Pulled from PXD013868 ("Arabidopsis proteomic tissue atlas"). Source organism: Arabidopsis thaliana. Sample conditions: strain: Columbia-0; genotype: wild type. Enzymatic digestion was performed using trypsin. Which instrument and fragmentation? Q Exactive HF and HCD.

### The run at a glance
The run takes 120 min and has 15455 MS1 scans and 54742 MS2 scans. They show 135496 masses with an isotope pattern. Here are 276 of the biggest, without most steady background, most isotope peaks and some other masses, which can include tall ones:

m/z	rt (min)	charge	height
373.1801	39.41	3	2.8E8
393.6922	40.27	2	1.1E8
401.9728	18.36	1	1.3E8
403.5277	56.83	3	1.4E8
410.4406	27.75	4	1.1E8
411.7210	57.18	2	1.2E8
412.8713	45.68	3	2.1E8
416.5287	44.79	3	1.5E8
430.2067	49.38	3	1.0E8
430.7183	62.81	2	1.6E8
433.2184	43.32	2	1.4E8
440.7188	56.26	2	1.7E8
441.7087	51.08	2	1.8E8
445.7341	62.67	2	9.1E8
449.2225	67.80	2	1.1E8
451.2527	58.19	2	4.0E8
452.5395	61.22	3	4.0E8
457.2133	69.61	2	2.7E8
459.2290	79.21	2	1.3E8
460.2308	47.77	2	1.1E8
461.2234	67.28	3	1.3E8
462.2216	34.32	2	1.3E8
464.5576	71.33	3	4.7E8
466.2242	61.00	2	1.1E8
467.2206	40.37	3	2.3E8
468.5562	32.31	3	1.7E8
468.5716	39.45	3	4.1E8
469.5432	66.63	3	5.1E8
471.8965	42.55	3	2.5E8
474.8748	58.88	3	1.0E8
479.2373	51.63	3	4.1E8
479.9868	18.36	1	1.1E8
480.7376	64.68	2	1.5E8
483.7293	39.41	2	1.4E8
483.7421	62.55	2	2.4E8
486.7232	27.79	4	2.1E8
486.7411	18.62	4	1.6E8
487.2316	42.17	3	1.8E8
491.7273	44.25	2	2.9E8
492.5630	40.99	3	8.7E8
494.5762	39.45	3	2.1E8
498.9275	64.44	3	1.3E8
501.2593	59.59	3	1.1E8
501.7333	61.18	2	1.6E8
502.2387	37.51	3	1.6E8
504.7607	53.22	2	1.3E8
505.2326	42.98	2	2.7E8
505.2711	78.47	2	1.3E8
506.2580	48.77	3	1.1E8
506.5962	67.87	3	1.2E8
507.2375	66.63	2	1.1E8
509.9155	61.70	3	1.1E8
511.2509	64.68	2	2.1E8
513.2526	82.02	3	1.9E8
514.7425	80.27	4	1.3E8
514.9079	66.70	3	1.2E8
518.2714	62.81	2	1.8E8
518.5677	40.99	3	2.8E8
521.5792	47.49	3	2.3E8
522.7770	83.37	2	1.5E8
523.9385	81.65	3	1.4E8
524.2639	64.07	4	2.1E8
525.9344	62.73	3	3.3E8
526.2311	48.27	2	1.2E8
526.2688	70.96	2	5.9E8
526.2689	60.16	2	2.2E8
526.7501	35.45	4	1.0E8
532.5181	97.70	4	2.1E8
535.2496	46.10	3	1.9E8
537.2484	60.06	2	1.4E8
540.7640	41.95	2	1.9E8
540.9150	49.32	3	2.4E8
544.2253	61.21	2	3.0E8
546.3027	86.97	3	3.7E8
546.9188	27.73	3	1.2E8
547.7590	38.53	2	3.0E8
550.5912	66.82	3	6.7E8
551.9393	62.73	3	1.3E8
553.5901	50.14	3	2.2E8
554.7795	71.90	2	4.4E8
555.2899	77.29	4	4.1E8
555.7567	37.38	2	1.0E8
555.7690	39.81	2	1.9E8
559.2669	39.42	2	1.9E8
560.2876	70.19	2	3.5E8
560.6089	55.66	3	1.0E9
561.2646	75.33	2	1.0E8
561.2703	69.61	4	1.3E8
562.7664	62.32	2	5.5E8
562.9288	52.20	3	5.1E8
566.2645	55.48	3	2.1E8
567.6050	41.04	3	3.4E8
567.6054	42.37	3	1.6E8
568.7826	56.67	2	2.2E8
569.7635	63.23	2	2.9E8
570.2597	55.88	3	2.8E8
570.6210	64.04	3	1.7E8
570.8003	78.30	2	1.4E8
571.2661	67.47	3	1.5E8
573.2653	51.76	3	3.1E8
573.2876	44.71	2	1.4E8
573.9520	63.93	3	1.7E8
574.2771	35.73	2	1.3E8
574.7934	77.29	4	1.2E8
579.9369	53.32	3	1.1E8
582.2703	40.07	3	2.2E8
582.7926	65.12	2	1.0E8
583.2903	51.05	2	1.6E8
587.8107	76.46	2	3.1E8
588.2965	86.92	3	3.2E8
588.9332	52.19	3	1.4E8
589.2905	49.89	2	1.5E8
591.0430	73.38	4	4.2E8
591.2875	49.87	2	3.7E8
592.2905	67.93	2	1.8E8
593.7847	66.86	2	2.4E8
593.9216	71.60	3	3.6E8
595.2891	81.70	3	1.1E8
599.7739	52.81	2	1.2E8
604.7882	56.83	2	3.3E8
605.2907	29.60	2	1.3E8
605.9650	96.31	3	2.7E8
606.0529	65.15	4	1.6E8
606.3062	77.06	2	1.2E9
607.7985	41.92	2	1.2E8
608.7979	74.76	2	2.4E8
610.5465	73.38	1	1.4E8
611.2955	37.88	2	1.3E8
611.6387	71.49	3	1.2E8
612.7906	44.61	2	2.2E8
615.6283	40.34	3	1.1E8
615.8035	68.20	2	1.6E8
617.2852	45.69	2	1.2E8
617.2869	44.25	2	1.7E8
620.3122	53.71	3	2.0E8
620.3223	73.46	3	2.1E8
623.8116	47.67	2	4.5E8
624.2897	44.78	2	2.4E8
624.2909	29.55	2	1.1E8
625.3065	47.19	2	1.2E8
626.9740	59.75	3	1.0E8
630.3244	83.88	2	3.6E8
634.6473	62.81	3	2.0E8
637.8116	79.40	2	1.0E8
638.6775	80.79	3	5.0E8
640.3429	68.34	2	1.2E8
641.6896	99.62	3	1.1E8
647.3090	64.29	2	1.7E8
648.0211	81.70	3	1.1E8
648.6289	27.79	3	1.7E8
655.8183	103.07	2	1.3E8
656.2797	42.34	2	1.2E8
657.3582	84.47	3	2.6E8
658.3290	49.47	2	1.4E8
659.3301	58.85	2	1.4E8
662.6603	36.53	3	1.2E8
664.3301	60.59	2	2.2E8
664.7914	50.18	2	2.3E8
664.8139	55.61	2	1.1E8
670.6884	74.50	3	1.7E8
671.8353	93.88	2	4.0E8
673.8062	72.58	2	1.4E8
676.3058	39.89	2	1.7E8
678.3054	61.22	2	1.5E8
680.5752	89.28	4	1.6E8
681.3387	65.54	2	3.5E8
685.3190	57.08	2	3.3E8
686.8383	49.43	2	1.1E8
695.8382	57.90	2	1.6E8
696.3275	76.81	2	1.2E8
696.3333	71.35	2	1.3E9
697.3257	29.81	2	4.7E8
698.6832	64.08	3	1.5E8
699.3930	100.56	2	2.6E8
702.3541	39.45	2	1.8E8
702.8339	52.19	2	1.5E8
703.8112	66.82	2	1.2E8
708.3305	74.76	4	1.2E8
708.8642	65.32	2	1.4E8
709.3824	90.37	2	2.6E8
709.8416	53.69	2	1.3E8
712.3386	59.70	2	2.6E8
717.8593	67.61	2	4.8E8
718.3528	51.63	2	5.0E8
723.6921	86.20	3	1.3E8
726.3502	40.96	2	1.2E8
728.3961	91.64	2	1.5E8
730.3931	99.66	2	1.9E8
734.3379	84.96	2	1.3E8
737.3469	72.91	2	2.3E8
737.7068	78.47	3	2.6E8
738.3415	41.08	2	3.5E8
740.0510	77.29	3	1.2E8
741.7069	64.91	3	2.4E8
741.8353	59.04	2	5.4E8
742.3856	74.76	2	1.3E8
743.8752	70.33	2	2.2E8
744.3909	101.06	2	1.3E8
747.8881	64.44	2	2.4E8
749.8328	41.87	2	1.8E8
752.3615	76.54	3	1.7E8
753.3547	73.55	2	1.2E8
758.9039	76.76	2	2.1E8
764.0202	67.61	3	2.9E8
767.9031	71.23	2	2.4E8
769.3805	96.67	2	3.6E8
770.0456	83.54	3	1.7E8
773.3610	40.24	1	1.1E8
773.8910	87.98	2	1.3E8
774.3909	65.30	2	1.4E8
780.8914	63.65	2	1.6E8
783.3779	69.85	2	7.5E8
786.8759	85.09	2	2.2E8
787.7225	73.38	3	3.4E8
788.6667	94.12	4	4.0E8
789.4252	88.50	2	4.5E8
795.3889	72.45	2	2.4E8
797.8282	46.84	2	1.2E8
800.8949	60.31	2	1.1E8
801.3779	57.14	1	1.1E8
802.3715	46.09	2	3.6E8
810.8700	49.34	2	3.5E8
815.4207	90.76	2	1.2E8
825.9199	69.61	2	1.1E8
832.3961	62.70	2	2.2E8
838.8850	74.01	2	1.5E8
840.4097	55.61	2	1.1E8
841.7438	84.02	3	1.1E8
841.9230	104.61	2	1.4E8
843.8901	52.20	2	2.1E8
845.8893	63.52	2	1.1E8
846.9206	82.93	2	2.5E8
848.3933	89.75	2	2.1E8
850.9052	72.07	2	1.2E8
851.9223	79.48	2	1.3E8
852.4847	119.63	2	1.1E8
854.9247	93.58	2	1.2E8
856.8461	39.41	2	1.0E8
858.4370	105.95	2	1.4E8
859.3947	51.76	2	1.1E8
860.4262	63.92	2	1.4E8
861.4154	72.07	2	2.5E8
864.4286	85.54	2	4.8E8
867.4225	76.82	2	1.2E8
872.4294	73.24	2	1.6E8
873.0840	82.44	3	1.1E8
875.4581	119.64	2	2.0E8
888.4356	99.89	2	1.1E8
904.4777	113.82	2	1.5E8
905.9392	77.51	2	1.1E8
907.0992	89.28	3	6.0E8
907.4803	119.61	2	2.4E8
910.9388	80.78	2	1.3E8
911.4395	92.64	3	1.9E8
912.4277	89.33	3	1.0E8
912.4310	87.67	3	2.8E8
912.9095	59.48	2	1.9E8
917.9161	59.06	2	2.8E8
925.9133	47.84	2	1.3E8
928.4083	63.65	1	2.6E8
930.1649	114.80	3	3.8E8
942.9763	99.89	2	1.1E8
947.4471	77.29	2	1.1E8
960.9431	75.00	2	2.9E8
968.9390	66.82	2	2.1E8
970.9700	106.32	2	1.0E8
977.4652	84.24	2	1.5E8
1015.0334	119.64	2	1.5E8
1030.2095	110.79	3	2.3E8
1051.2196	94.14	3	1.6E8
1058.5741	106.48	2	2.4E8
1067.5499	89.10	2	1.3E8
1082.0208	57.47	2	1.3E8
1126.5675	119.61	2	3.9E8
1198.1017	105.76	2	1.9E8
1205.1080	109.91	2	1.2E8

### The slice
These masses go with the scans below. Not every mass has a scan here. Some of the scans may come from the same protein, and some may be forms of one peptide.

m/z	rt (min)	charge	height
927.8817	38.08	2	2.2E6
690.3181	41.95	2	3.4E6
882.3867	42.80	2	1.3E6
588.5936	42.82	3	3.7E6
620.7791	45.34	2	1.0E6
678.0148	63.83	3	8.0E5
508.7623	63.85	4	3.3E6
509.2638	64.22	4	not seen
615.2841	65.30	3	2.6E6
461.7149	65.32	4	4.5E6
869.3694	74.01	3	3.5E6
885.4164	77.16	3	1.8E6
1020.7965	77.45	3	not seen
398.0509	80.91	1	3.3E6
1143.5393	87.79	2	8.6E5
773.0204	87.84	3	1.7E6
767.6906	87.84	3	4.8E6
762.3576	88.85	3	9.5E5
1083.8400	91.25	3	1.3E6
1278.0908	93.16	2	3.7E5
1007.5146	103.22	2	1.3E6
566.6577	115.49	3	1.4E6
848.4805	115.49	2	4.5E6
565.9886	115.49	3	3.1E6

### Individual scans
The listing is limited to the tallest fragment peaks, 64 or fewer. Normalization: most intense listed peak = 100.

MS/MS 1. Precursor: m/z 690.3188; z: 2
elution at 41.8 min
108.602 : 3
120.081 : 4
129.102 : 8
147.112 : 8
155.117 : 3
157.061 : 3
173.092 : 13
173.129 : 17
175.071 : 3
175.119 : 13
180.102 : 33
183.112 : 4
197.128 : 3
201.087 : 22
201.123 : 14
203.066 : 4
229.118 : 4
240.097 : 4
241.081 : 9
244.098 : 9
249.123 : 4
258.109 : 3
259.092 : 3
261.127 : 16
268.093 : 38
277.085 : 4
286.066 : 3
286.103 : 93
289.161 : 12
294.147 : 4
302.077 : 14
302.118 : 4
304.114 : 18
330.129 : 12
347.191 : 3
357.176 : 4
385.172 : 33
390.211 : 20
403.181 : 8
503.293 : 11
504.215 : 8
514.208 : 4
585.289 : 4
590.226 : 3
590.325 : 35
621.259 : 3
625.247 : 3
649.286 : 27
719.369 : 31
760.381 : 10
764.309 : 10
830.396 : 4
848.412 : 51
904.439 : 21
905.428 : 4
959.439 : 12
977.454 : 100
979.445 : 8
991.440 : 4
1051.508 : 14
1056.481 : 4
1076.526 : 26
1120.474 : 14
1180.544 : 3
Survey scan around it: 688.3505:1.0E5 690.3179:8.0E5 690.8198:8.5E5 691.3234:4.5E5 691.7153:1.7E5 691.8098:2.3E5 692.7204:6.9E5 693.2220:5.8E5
Candidate: DSTVEEESLTNR [confident, 99%]
Identified fragments: 175.12 y1; 289.16 y2; 390.21 y3; 503.29 y4; 590.33 y5; 719.37 y6; 848.41 y7; 977.45 y8; 1076.53 y9; 203.07 b2; 304.11 b3; 403.18 b4; 830.40 y7-H2O; 959.44 y8-H2O; 286.10 b3-H2O; 385.17 b4-H2O; 175.07 a2; 173.13 internal-TV-CO; 183.11 internal-TV-H2O; 201.12 internal-TV; 229.12 internal-VE; 241.08 internal-EE-H2O; 259.09 internal-EE
Probable co-eluting peptide: LM[+15.9949]ENIDPEEM[+15.9949]K (2+, m/z 690.80): 147.11 y1; 261.13 b2; 294.15 y2; 504.22 b4; 649.29 y5; 764.31 y6; 991.44 y8

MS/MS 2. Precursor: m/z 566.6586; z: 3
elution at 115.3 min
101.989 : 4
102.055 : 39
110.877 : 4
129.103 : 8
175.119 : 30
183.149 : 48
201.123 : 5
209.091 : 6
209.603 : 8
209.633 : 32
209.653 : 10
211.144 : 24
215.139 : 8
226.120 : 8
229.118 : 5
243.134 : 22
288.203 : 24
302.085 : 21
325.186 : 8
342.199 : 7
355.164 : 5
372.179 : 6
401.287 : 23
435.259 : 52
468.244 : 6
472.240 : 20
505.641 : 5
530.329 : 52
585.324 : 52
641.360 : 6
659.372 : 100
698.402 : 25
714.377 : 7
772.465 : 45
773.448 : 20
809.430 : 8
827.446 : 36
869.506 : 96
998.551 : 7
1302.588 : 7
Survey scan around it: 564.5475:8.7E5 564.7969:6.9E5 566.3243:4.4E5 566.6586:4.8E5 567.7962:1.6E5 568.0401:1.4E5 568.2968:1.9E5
Candidate: DKVEILEPLEEILR via the M+2 peak [confident, 99%]
Identified fragments: 175.12 y1; 288.20 y2; 401.29 y3; 530.33 y4; 659.37 y5; 869.51 y7; 435.26 y7++; 998.55 y8; 472.24 b4; 585.32 b5; 698.40 b6; 827.45 b7; 641.36 y5-H2O; 226.12 b2-H2O; 325.19 b3-H2O; 183.15 internal-PL-CO; 201.12 internal-VE-CO; 211.14 internal-PL; 215.14 internal-EI-CO; 229.12 internal-VE; 243.13 internal-EI; 342.20 internal-VEI; 372.18 internal-LEE; 102.06 E immonium

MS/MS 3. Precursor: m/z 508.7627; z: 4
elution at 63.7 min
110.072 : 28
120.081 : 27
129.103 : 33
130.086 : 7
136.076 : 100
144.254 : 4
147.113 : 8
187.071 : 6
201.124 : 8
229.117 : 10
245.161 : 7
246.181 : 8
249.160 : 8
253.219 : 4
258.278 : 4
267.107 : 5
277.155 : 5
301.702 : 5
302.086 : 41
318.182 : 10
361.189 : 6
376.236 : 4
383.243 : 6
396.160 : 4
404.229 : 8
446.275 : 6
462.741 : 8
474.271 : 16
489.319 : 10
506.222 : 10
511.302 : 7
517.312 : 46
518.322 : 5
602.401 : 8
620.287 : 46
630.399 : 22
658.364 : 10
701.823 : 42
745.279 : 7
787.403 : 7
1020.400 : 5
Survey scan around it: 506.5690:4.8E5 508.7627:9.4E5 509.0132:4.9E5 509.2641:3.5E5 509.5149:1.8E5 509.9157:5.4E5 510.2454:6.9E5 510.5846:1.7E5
Candidate: AKGFILYGEEHEFGAHVK [confident, 99%]
Identified fragments: 147.11 y1; 246.18 y2; 383.24 y3; 511.30 y5; 658.36 y6; 787.40 y7; 462.74 y8++; 620.29 y11++; 701.82 y12++; 404.23 b4; 517.31 b5; 630.40 b6; 129.10 y1-H2O; 130.09 y1-NH3; 120.08 b3-H2O++; 376.24 a4; 489.32 a5; 602.40 a6; 187.07 internal-GE; 249.16 internal-LY-CO; 267.11 internal-EH; 277.16 internal-LY; 318.18 internal-GFI; 446.28 internal-KGFI; 110.07 H immonium; 136.08 Y immonium

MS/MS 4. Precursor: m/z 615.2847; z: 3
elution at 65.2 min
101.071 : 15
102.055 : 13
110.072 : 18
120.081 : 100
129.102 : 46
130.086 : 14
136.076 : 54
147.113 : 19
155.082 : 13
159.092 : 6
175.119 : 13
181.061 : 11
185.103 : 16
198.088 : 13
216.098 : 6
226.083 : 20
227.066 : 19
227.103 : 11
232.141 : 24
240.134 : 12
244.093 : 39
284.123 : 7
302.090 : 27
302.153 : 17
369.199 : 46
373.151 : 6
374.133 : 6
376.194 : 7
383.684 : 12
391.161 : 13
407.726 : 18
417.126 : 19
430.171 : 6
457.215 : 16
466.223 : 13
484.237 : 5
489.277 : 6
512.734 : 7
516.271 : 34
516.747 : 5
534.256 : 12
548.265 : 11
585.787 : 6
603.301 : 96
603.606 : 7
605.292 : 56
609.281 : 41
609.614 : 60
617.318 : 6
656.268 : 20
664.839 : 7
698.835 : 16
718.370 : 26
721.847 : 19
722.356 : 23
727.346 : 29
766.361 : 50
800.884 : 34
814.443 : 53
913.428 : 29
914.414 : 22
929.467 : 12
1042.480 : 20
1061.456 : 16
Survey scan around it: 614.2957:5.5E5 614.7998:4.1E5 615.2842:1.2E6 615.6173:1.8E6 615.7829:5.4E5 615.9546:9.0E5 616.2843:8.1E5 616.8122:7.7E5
Candidate: QDFGPEKEFYSFHGR [confident, 99%]
Identified fragments: 175.12 y1; 232.14 y2; 369.20 y3; 185.10 y3++; 516.27 y4; 603.30 y5; 302.15 y5++; 766.36 y6; 383.68 y6++; 913.43 y7; 457.22 y7++; 1042.48 y8; 585.79 y9++; 698.84 y11++; 727.35 y12++; 800.88 y13++; 534.26 y13+++; 244.09 b2; 391.16 b3; 512.73 y8-H2O++; 226.08 b2-H2O; 227.07 b2-NH3; 373.15 b3-H2O; 374.13 b3-NH3; 430.17 b4-H2O; 656.27 b6-H2O; 1061.46 b9-NH3; 101.07 a1; 216.10 a2; 609.28 parent-H2O+++; 609.61 parent-NH3+++; 155.08 internal-GP; 227.10 internal-PE; 284.12 internal-GPE; 484.24 internal-PEKE; 102.06 E immonium; 110.07 H immonium; 120.08 F immonium; 136.08 Y immonium

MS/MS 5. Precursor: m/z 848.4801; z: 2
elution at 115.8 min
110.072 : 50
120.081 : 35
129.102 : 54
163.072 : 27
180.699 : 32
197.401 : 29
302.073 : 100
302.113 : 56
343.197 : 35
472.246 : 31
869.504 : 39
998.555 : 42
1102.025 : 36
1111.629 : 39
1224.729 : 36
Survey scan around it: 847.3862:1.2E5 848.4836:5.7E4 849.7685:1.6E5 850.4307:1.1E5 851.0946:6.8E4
Candidate: DKVEILEPLEEILR [fairly confident, 90%]
Identified fragments: 869.50 y7; 998.56 y8; 1111.63 y9; 1224.73 y10; 343.20 b3; 472.25 b4

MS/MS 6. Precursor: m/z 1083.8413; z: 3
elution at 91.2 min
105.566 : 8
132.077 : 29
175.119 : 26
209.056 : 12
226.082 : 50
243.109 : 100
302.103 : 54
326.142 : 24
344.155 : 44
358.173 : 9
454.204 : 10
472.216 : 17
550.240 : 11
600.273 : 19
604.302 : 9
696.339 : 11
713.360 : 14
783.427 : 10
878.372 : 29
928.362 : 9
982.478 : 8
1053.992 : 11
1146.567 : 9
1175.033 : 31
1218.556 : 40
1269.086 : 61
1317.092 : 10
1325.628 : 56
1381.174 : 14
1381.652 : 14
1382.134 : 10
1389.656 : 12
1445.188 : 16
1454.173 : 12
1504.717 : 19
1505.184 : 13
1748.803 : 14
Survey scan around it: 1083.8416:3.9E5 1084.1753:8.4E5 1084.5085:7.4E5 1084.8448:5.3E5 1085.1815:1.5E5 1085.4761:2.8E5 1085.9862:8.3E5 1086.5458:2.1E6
Candidate: NQTQQLTSGANGSTLSHGLAEYIAQEEMDR [fairly confident, 90%]
Identified fragments: 175.12 y1; 878.37 y7; 1748.80 y15; 1053.99 y19++; 1175.03 y22++; 1218.56 y23++; 1269.09 y24++; 1325.63 y25++; 1389.66 y26++; 243.11 b2; 344.16 b3; 472.22 b4; 600.27 b5; 713.36 b6; 226.08 b2-NH3; 326.14 b3-H2O; 454.20 b4-H2O; 696.34 b6-NH3; 358.17 internal-QTQ

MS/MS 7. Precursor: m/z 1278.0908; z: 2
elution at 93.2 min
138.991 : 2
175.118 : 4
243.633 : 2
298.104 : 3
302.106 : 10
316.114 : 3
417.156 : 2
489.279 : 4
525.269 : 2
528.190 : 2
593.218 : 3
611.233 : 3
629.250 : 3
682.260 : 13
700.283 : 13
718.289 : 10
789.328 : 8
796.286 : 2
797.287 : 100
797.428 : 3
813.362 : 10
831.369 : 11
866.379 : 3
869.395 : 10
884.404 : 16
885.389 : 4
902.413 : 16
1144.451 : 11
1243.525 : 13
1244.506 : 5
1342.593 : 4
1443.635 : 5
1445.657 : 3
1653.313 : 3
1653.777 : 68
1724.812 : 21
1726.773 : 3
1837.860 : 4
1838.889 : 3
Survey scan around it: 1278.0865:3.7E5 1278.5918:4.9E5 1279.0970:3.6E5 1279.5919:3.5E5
Candidate: EGEETTALAPLTVVC[+57.0215]DGC[+57.0215]YSNLR [confident, 99%]
Identified fragments: 175.12 y1; 489.28 y4; 869.40 y7; 1144.45 y9; 1243.53 y10; 1342.59 y11; 1443.64 y12; 1653.78 y14; 1724.81 y15; 316.11 b3; 718.29 b7; 831.37 b8; 902.41 b9; 298.10 b3-H2O; 528.19 b5-H2O; 629.25 b6-H2O; 700.28 b7-H2O; 813.36 b8-H2O; 884.40 b9-H2O

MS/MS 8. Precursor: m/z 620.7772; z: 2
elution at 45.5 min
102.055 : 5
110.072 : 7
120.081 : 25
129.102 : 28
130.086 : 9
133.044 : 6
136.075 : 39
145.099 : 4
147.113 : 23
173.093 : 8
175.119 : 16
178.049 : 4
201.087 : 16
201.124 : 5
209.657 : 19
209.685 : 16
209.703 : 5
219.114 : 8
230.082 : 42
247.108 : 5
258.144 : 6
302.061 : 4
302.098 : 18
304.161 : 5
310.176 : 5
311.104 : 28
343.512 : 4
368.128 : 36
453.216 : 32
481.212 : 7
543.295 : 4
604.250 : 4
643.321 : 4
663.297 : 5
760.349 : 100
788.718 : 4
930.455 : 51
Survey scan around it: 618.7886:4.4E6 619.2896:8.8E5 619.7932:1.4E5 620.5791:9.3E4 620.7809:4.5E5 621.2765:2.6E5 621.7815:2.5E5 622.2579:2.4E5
Candidate: YM[+15.9949]GLPTEEER [confident, 99%]
Identified fragments: 175.12 y1; 304.16 y2; 663.30 y5; 760.35 y6; 930.46 y8; 311.10 b2; 368.13 b3; 481.21 b4; 247.11 b2-CH4SO; 453.22 a4; 102.06 E immonium; 136.08 Y immonium

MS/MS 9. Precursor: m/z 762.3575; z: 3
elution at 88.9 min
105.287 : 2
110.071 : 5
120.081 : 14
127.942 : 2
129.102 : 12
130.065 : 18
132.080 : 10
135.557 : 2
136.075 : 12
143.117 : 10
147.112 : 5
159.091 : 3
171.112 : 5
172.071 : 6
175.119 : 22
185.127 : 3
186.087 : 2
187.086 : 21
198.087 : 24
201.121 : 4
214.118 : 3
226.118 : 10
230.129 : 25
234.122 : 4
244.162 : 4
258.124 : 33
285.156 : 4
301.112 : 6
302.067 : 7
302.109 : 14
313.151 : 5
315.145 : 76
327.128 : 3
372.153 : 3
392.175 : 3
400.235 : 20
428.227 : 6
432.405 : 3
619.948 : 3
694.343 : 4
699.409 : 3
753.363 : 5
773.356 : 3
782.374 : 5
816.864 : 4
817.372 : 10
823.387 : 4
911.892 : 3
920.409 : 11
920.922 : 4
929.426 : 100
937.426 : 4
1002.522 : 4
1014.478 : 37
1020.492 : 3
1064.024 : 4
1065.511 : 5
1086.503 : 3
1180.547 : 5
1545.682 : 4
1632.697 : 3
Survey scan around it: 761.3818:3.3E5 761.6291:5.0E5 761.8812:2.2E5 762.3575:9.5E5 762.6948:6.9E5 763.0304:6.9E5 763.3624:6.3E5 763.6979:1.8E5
Candidate: AWGLPQSMSFDKNEGAYLDR [confident, 99%]
Identified fragments: 175.12 y1; 694.34 y6; 823.39 y7; 937.43 y8; 1065.51 y9; 1180.55 y10; 1545.68 y13; 773.36 y13++; 1632.70 y14; 816.86 y14++; 929.43 y16++; 1014.48 y18++; 258.12 b2; 315.15 b3; 428.23 b4; 920.41 y8-NH3; 920.92 y16-NH3++; 230.13 a2; 400.24 a4; 143.12 internal-GL-CO; 171.11 internal-GL; 226.12 internal-PQ; 301.11 internal-NEG; 313.15 internal-PQS; 120.08 F immonium; 136.08 Y immonium; 159.09 W immonium

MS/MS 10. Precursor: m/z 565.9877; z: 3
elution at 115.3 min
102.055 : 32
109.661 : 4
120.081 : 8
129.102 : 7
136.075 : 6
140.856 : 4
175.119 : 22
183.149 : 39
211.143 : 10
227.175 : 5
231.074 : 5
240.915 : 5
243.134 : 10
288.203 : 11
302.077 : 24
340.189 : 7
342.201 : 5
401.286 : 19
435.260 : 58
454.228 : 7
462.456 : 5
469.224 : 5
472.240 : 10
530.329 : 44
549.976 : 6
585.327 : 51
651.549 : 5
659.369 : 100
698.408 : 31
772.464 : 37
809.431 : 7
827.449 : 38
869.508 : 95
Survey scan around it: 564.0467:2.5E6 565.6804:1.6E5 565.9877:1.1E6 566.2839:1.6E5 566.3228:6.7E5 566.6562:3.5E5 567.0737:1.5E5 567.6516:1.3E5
Candidate: DKVEILEPLEEILR [confident, 99%]
Identified fragments: 175.12 y1; 288.20 y2; 401.29 y3; 530.33 y4; 659.37 y5; 869.51 y7; 435.26 y7++; 472.24 b4; 585.33 b5; 698.41 b6; 827.45 b7; 454.23 b4-H2O; 183.15 internal-PL-CO; 211.14 internal-PL; 227.18 internal-IL; 243.13 internal-EI; 340.19 internal-LEP; 342.20 internal-VEI; 102.06 E immonium

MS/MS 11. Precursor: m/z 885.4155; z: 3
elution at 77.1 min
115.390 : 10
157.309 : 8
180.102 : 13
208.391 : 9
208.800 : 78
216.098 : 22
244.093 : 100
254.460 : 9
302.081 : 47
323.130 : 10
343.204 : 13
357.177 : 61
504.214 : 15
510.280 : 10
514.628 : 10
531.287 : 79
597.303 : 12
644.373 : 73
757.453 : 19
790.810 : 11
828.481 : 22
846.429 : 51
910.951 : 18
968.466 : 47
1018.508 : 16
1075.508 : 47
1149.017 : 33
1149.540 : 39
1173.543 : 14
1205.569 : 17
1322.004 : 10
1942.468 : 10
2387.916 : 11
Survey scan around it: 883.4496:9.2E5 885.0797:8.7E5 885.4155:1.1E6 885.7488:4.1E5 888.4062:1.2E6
Candidate: NELM[+15.9949]DVDEPSRC[+57.0215]EYAAILSTPAR via the M+1 peak [confident, 99%]
Identified fragments: 343.20 y3; 531.29 y5; 644.37 y6; 757.45 y7; 828.48 y8; 846.43 y15++; 910.95 y16++; 968.47 y17++; 1075.51 y19++; 1149.02 y20++; 1205.57 y21++; 244.09 b2; 357.18 b3; 504.21 b4; 216.10 a2

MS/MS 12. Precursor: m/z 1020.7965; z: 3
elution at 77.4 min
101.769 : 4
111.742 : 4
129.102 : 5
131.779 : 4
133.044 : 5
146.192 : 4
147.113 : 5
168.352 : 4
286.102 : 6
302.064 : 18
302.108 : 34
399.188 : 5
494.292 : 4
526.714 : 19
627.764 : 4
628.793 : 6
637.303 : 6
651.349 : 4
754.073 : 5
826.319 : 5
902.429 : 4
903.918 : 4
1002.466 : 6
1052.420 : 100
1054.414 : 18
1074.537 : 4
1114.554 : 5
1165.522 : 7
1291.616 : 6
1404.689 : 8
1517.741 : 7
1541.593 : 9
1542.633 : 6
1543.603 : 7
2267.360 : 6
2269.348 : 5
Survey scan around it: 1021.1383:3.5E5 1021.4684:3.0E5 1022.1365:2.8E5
Candidate: TKIEDETGQSTTIISEC[+57.0215]IPEC[+57.0215]EMQMK via the M+2 peak [fairly confident, 90%]
Identified fragments: 147.11 y1; 826.32 y6; 1052.42 y8; 526.71 y8++; 1165.52 y9; 1541.59 y12; 1002.47 b9; 1291.62 b12; 1404.69 b13; 1517.74 b14; 129.10 y1-H2O; 637.30 b12-H2O++; 133.04 C(cam) immonium

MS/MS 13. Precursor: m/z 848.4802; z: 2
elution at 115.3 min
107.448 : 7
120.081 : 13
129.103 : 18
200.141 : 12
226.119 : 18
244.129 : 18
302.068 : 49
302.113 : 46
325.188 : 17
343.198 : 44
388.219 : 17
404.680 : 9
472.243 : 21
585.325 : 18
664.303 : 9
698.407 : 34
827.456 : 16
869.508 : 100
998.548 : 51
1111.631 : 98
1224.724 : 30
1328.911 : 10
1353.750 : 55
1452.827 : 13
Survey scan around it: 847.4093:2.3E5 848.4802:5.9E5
The same precursor as scan 5. Recurring here: scan 5's b3, b4, y7, y8, y9 and y10.
Candidate: DKVEILEPLEEILR [fairly confident, 90%]
Identified fragments: 869.51 y7; 998.55 y8; 1111.63 y9; 1224.72 y10; 1353.75 y11; 1452.83 y12; 244.13 b2; 343.20 b3; 472.24 b4; 585.33 b5; 698.41 b6; 827.46 b7; 226.12 b2-H2O; 325.19 b3-H2O

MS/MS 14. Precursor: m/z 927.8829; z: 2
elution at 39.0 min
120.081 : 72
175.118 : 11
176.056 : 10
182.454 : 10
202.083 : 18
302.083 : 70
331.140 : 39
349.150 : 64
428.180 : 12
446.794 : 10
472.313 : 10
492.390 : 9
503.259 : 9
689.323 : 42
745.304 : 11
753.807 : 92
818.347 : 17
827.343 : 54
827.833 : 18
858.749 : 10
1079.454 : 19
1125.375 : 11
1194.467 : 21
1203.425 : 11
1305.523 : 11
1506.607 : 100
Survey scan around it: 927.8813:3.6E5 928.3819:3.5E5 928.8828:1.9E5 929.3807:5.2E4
Candidate: NSFPSQDC[+57.0215]TEGEEQAR [fairly confident, 90%]
Identified fragments: 175.12 y1; 503.26 y4; 689.32 y6; 1079.45 y9; 1194.47 y10; 1506.61 y13; 753.81 y13++; 827.34 y14++; 202.08 b2; 349.15 b3; 1305.52 y11-NH3; 745.30 y13-NH3++; 818.35 y14-H2O++; 331.14 b3-H2O; 428.18 internal-PSQD; 120.08 F immonium

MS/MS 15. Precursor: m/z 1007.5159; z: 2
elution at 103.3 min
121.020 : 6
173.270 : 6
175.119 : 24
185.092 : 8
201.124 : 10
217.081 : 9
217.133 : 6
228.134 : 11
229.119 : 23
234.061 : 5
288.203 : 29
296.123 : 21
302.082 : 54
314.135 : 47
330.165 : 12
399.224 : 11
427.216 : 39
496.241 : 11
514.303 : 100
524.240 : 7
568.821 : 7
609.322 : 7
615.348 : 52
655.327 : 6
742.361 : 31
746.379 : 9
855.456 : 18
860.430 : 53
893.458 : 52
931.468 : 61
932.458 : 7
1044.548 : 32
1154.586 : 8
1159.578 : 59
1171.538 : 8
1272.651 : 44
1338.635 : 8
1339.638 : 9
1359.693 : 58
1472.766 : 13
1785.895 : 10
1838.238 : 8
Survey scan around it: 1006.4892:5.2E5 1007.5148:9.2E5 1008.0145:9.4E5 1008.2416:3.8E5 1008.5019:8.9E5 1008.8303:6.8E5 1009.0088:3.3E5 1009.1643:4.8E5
Candidate: VEPSELSLDLANMTPEIR [confident, 99%]
Identified fragments: 175.12 y1; 288.20 y2; 514.30 y4; 615.35 y5; 746.38 y6; 860.43 y7; 931.47 y8; 1044.55 y9; 1159.58 y10; 1272.65 y11; 1359.69 y12; 1472.77 y13; 1785.90 y16; 893.46 y16++; 229.12 b2; 655.33 b6; 742.36 b7; 855.46 b8; 1154.59 b11; 524.24 b5-H2O; 201.12 a2; 185.09 internal-PS; 217.08 internal-SE; 296.12 internal-EPS-H2O; 314.14 internal-EPS; 330.17 internal-SEL; 427.22 internal-PSEL

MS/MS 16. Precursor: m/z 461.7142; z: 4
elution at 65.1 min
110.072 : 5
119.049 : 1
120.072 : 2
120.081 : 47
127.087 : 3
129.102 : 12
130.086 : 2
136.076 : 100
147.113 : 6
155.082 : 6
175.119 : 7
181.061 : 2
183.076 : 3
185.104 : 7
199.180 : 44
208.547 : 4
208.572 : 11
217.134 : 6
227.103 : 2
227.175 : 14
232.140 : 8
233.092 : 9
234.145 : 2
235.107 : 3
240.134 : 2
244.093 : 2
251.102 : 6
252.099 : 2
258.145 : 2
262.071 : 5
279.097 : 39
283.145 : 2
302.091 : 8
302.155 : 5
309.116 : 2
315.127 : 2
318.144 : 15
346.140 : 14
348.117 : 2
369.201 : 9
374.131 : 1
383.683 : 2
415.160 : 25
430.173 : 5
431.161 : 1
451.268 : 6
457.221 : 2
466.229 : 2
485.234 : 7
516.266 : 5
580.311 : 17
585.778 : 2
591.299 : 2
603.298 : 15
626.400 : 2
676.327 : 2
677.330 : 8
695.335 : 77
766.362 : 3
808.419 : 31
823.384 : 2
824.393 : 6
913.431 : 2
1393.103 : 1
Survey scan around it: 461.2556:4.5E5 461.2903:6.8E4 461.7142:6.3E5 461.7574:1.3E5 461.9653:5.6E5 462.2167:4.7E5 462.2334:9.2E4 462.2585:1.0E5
Same neutral mass as scan 4, at another charge and at about the same time. Recurring here: that scan's y4, y5, y5++, y6, y6++, y7, y7++ and y9++.
Candidate: QDFGPEKEFYSFHGR [confident, 99%]
Identified fragments: 175.12 y1; 232.14 y2; 369.20 y3; 185.10 y3++; 516.27 y4; 603.30 y5; 302.16 y5++; 766.36 y6; 383.68 y6++; 913.43 y7; 457.22 y7++; 585.78 y9++; 466.23 y11+++; 485.23 y12+++; 244.09 b2; 374.13 b3-NH3; 430.17 b4-H2O; 431.16 b4-NH3; 110.07 H immonium; 120.08 F immonium; 136.08 Y immonium

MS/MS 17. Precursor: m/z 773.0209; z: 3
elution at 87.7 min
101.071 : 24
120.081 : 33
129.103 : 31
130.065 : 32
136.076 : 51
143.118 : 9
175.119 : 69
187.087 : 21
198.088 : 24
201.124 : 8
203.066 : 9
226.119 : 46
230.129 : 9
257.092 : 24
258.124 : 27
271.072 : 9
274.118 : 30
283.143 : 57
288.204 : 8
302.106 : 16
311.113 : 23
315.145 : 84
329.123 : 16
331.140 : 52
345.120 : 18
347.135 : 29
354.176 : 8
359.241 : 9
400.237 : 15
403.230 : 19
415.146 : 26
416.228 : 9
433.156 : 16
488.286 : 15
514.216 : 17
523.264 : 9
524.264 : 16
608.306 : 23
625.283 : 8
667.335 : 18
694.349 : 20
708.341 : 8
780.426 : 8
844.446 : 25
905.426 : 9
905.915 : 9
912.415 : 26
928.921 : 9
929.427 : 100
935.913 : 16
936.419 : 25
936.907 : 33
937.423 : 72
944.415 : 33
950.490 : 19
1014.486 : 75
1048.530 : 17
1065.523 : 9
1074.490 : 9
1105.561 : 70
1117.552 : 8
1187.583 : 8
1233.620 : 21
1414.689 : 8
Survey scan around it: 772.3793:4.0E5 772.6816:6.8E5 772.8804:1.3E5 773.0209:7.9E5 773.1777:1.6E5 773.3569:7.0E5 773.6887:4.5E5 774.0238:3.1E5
Candidate: AW[+31.9898]GLPQSMSFDKNEGAYLDR [doubtful, 35%]
Identified fragments: 175.12 y1; 403.23 y3; 694.35 y6; 937.42 y8; 1065.52 y9; 929.43 y16++; 1014.49 y18++; 347.14 b3; 524.26 y9-H2O++; 329.12 b3-H2O; 101.07 Q immonium; 120.08 F immonium; 136.08 Y immonium

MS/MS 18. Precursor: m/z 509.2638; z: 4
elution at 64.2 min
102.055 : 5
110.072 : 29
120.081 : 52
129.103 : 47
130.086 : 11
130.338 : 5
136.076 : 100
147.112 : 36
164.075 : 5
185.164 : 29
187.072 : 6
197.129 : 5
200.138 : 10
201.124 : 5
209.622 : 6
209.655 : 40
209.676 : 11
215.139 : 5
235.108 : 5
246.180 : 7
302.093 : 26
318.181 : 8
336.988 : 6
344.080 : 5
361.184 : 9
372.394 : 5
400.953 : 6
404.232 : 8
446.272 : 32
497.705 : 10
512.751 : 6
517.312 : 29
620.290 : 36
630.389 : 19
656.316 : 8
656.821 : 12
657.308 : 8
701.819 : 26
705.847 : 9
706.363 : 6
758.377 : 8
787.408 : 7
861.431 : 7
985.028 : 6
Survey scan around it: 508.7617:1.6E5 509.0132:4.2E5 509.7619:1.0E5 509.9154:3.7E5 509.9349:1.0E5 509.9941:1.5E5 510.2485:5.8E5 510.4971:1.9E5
Candidate: AKGFILYGEEHEFGAHVK via the M+2 peak [fairly confident, 90%]
Identified fragments: 147.11 y1; 246.18 y2; 787.41 y7; 620.29 y11++; 701.82 y12++; 200.14 b2; 404.23 b4; 517.31 b5; 630.39 b6; 129.10 y1-H2O; 130.09 y1-NH3; 120.08 b3-H2O++; 187.07 internal-GE; 318.18 internal-GFI; 446.27 internal-KGFI; 102.06 E immonium; 110.07 H immonium; 136.08 Y immonium

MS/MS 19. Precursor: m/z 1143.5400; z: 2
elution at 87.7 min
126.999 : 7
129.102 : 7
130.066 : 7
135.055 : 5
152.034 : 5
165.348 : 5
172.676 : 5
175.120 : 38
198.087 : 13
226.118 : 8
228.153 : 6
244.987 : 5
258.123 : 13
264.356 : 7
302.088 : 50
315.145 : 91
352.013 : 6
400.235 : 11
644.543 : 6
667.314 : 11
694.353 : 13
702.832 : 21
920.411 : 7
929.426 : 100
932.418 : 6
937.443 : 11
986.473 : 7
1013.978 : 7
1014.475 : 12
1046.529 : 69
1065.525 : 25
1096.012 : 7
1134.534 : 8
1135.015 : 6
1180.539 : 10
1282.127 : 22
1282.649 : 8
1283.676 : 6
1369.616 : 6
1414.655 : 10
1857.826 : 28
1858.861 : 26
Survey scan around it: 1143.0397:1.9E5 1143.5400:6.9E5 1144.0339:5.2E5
Candidate: AWGLPQSMSFDKNEGAYLDR via the M+1 peak [fairly confident, 90%]
Identified fragments: 175.12 y1; 694.35 y6; 937.44 y8; 1065.53 y9; 1180.54 y10; 1414.66 y12; 1857.83 y16; 929.43 y16++; 1014.48 y18++; 258.12 b2; 315.15 b3; 920.41 y8-NH3; 1134.53 parent-NH3++; 226.12 internal-PQ

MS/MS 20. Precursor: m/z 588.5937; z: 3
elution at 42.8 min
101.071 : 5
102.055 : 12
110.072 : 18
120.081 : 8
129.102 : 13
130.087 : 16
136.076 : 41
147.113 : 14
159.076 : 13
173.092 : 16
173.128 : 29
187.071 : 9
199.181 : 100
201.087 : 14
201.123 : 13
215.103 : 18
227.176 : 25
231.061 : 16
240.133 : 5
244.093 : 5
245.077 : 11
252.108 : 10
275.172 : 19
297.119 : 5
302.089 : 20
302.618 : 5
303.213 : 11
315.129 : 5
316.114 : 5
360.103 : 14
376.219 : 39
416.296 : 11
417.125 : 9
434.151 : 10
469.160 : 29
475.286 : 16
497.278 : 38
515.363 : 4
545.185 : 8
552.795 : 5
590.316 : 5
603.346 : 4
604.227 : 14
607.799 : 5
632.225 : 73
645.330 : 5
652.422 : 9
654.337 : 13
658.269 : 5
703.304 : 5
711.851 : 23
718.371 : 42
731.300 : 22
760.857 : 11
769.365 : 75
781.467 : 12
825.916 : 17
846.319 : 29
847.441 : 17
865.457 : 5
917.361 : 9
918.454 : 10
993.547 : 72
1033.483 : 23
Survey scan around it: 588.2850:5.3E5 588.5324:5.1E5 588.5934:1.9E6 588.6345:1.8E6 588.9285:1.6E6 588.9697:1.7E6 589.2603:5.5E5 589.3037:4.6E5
Candidate: HNC[+57.0215]GYVDAEDQVTGAK [confident, 99%]
Identified fragments: 147.11 y1; 275.17 y3; 376.22 y4; 475.29 y5; 603.35 y6; 718.37 y7; 918.45 y9; 1033.48 y10; 252.11 b2; 469.16 b4; 632.23 b5; 731.30 b6; 846.32 b7; 917.36 b8; 129.10 y1-H2O; 130.09 y1-NH3; 201.12 y2-NH3; 604.23 a5; 316.11 internal-DAE; 101.07 Q immonium; 102.06 E immonium; 110.07 H immonium; 136.08 Y immonium
Probable co-eluting peptide: LLDDEGQPDEHVIRK (3+, m/z 588.64): 227.18 b2; 303.21 y2; 416.30 y3; 515.36 y4; 652.42 y5; 781.47 y6; 993.55 y8

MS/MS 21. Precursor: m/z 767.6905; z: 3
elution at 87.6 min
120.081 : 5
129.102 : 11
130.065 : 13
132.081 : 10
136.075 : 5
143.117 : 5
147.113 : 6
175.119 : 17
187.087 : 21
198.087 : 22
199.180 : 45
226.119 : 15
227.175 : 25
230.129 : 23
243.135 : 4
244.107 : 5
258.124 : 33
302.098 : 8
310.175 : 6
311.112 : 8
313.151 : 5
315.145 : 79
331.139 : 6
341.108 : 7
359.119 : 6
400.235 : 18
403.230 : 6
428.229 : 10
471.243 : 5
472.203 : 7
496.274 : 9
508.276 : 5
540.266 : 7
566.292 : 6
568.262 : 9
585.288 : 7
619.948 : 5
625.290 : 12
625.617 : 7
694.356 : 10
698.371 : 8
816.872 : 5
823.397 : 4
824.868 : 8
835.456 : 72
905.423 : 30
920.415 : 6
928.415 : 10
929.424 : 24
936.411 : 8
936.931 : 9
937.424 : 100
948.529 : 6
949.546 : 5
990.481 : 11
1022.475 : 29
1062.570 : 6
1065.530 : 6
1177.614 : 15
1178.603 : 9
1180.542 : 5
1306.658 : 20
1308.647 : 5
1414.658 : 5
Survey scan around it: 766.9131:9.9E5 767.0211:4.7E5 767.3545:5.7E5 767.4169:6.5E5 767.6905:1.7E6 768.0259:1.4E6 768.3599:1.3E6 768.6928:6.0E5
Against scan 9, the neutral mass is about 16.00 Da heavier. Recurring here: scan 9's b2, b3, b4, y1, y6, y7 and y9. Shifted by that mass, divided by the ion's charge: scan 9's y14++ to 824.87, y18++ to 1022.48.
Candidate: AWGLPQSM[+15.9949]SFDKNEGAYLDR [confident, 99%]
Identified fragments: 175.12 y1; 403.23 y3; 566.29 y4; 694.36 y6; 823.40 y7; 1065.53 y9; 1414.66 y12; 824.87 y14++; 1022.48 y18++; 258.12 b2; 315.15 b3; 428.23 b4; 920.42 y8-NH3; 928.42 y16-H2O++; 990.48 y18-CH4SO++; 230.13 a2; 400.24 a4; 313.15 internal-PQS; 120.08 F immonium; 136.08 Y immonium
Probable co-eluting peptide: LLEDNLPLESVYK (2+, m/z 766.91): 147.11 y1; 227.18 b2; 310.18 y2; 471.24 b4; 496.27 y4; 585.29 b5; 698.37 b6; 835.46 y7; 1177.61 y10; 1306.66 y11

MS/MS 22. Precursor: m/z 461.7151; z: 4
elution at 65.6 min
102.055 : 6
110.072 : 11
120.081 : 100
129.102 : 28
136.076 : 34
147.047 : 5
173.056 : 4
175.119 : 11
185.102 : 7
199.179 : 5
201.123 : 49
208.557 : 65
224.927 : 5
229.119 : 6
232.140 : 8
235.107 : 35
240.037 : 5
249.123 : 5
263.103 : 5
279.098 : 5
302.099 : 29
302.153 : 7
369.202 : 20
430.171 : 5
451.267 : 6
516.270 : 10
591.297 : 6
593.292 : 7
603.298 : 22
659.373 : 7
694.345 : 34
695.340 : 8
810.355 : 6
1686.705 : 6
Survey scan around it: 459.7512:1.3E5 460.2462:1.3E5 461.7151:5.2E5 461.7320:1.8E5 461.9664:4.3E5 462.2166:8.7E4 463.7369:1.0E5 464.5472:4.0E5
Same neutral mass as scan 4, at another charge and at about the same time. The peaks in common include scan 4's y1, y2, y3, y3++, y4, y5 and y5++.
Candidate: QDFGPEKEFYSFHGR [fairly confident, 90%]
Identified fragments: 175.12 y1; 232.14 y2; 369.20 y3; 185.10 y3++; 516.27 y4; 603.30 y5; 302.15 y5++; 430.17 b4-H2O; 235.11 internal-SF; 263.10 internal-DF; 102.06 E immonium; 110.07 H immonium; 120.08 F immonium; 136.08 Y immonium

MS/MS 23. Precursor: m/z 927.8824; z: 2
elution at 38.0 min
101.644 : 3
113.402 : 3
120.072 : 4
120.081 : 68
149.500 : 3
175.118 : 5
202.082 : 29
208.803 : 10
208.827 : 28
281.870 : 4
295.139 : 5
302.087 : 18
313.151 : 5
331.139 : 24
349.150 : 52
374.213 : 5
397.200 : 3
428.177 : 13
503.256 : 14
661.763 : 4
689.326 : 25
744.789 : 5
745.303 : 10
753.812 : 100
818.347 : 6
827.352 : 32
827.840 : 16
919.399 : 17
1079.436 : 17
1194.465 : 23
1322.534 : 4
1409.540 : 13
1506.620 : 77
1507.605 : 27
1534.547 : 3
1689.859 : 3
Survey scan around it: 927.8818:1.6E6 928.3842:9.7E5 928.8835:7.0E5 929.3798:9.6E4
The same precursor as scan 14. Shared peaks include scan 14's y1, y4, y6, y9, y10, y13, y13++ and y14++.
Candidate: NSFPSQDC[+57.0215]TEGEEQAR [confident, 99%]
Identified fragments: 175.12 y1; 374.21 y3; 503.26 y4; 689.33 y6; 919.40 y8; 1079.44 y9; 1194.47 y10; 1322.53 y11; 661.76 y11++; 1409.54 y12; 1506.62 y13; 753.81 y13++; 827.35 y14++; 202.08 b2; 349.15 b3; 745.30 y13-NH3++; 818.35 y14-H2O++; 331.14 b3-H2O; 295.14 internal-PSQ-H2O; 313.15 internal-PSQ; 428.18 internal-PSQD; 120.08 F immonium

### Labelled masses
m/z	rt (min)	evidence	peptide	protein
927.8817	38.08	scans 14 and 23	NSFPSQDC[+57.0215]TEGEEQAR	SAC3B
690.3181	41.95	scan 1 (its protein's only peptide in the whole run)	DSTVEEESLTNR	EAF1A (or a close relative) (rests on one peptide)
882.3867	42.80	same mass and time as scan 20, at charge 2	HNC[+57.0215]GYVDAEDQVTGAK	MOP9.8
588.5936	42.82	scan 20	HNC[+57.0215]GYVDAEDQVTGAK	MOP9.8
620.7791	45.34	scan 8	YM[+15.9949]GLPTEEER	MOP9.8
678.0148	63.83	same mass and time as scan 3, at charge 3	AKGFILYGEEHEFGAHVK	MATH domain-containing protein (A0A178WJD9)
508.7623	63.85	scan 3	AKGFILYGEEHEFGAHVK	MATH domain-containing protein (A0A178WJD9)
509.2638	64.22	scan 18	AKGFILYGEEHEFGAHVK via the M+2 peak	MATH domain-containing protein (A0A178WJD9)
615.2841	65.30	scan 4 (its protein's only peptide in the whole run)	QDFGPEKEFYSFHGR	PSL4 (rests on one peptide)
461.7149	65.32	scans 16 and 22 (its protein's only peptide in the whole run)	QDFGPEKEFYSFHGR	PSL4 (rests on one peptide)
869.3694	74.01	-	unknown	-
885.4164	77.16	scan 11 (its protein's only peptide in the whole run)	NELM[+15.9949]DVDEPSRC[+57.0215]EYAAILSTPAR via the M+1 peak	PSL4 (rests on one peptide)
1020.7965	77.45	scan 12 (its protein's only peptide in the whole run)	TKIEDETGQSTTIISEC[+57.0215]IPEC[+57.0215]EMQMK via the M+2 peak	EAF1A (or a close relative) (rests on one peptide)
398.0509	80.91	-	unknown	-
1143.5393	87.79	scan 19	AWGLPQSMSFDKNEGAYLDR via the M+1 peak	MATH domain-containing protein (A0A178WJD9)
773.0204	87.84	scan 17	AW[+31.9898]GLPQSMSFDKNEGAYLDR (only a guess)	MATH domain-containing protein (A0A178WJD9), if the peptide is right
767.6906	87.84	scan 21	AWGLPQSM[+15.9949]SFDKNEGAYLDR	MATH domain-containing protein (A0A178WJD9)
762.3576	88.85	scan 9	AWGLPQSMSFDKNEGAYLDR	MATH domain-containing protein (A0A178WJD9)
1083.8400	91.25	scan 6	NQTQQLTSGANGSTLSHGLAEYIAQEEMDR	MOP9.8
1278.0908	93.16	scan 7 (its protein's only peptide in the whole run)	EGEETTALAPLTVVC[+57.0215]DGC[+57.0215]YSNLR	SQE6 (rests on one peptide)
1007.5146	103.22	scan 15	VEPSELSLDLANMTPEIR	SAC3B
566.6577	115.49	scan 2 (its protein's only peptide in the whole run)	DKVEILEPLEEILR via the M+2 peak	At1g19430 (rests on one peptide)
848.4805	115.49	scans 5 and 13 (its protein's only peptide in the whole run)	DKVEILEPLEEILR	At1g19430 (rests on one peptide)
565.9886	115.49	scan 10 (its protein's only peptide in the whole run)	DKVEILEPLEEILR	At1g19430 (rests on one peptide)

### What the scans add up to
- Scans 1 and 12: 2 peptides of Chromatin modification-related protein EAF1 A (EAF1A, F4J7T3). These scans cover residues 346-357 and 418-443 of its 1957 residues. Each could also come from a close relative.
- Scans 3, 9, 18, 19 and 21: 2 peptides of MATH domain-containing protein (At1g65150, A0A178WJD9). These scans cover residues 129-146 and 255-274 of its 296 residues. Scan 17 may belong here too.
- Scans 4, 11, 16 and 22: 2 peptides of Glucosidase 2 subunit beta (PSL4, Q9FM96). These scans cover residues 514-528 and 597-619 of its 647 residues.
- Scans 6, 8 and 20: 3 peptides of Dipeptidyl peptidase IV-like protein (MOP9.8, Q9FNF6). These scans cover residues 168-197, 581-596 and 655-664 of its 746 residues.
- Scans 14, 15 and 23: 2 peptides of SAC3 family protein B (SAC3B, F4JAU2). These scans cover residues 398-413 and 673-690 of its 1697 residues.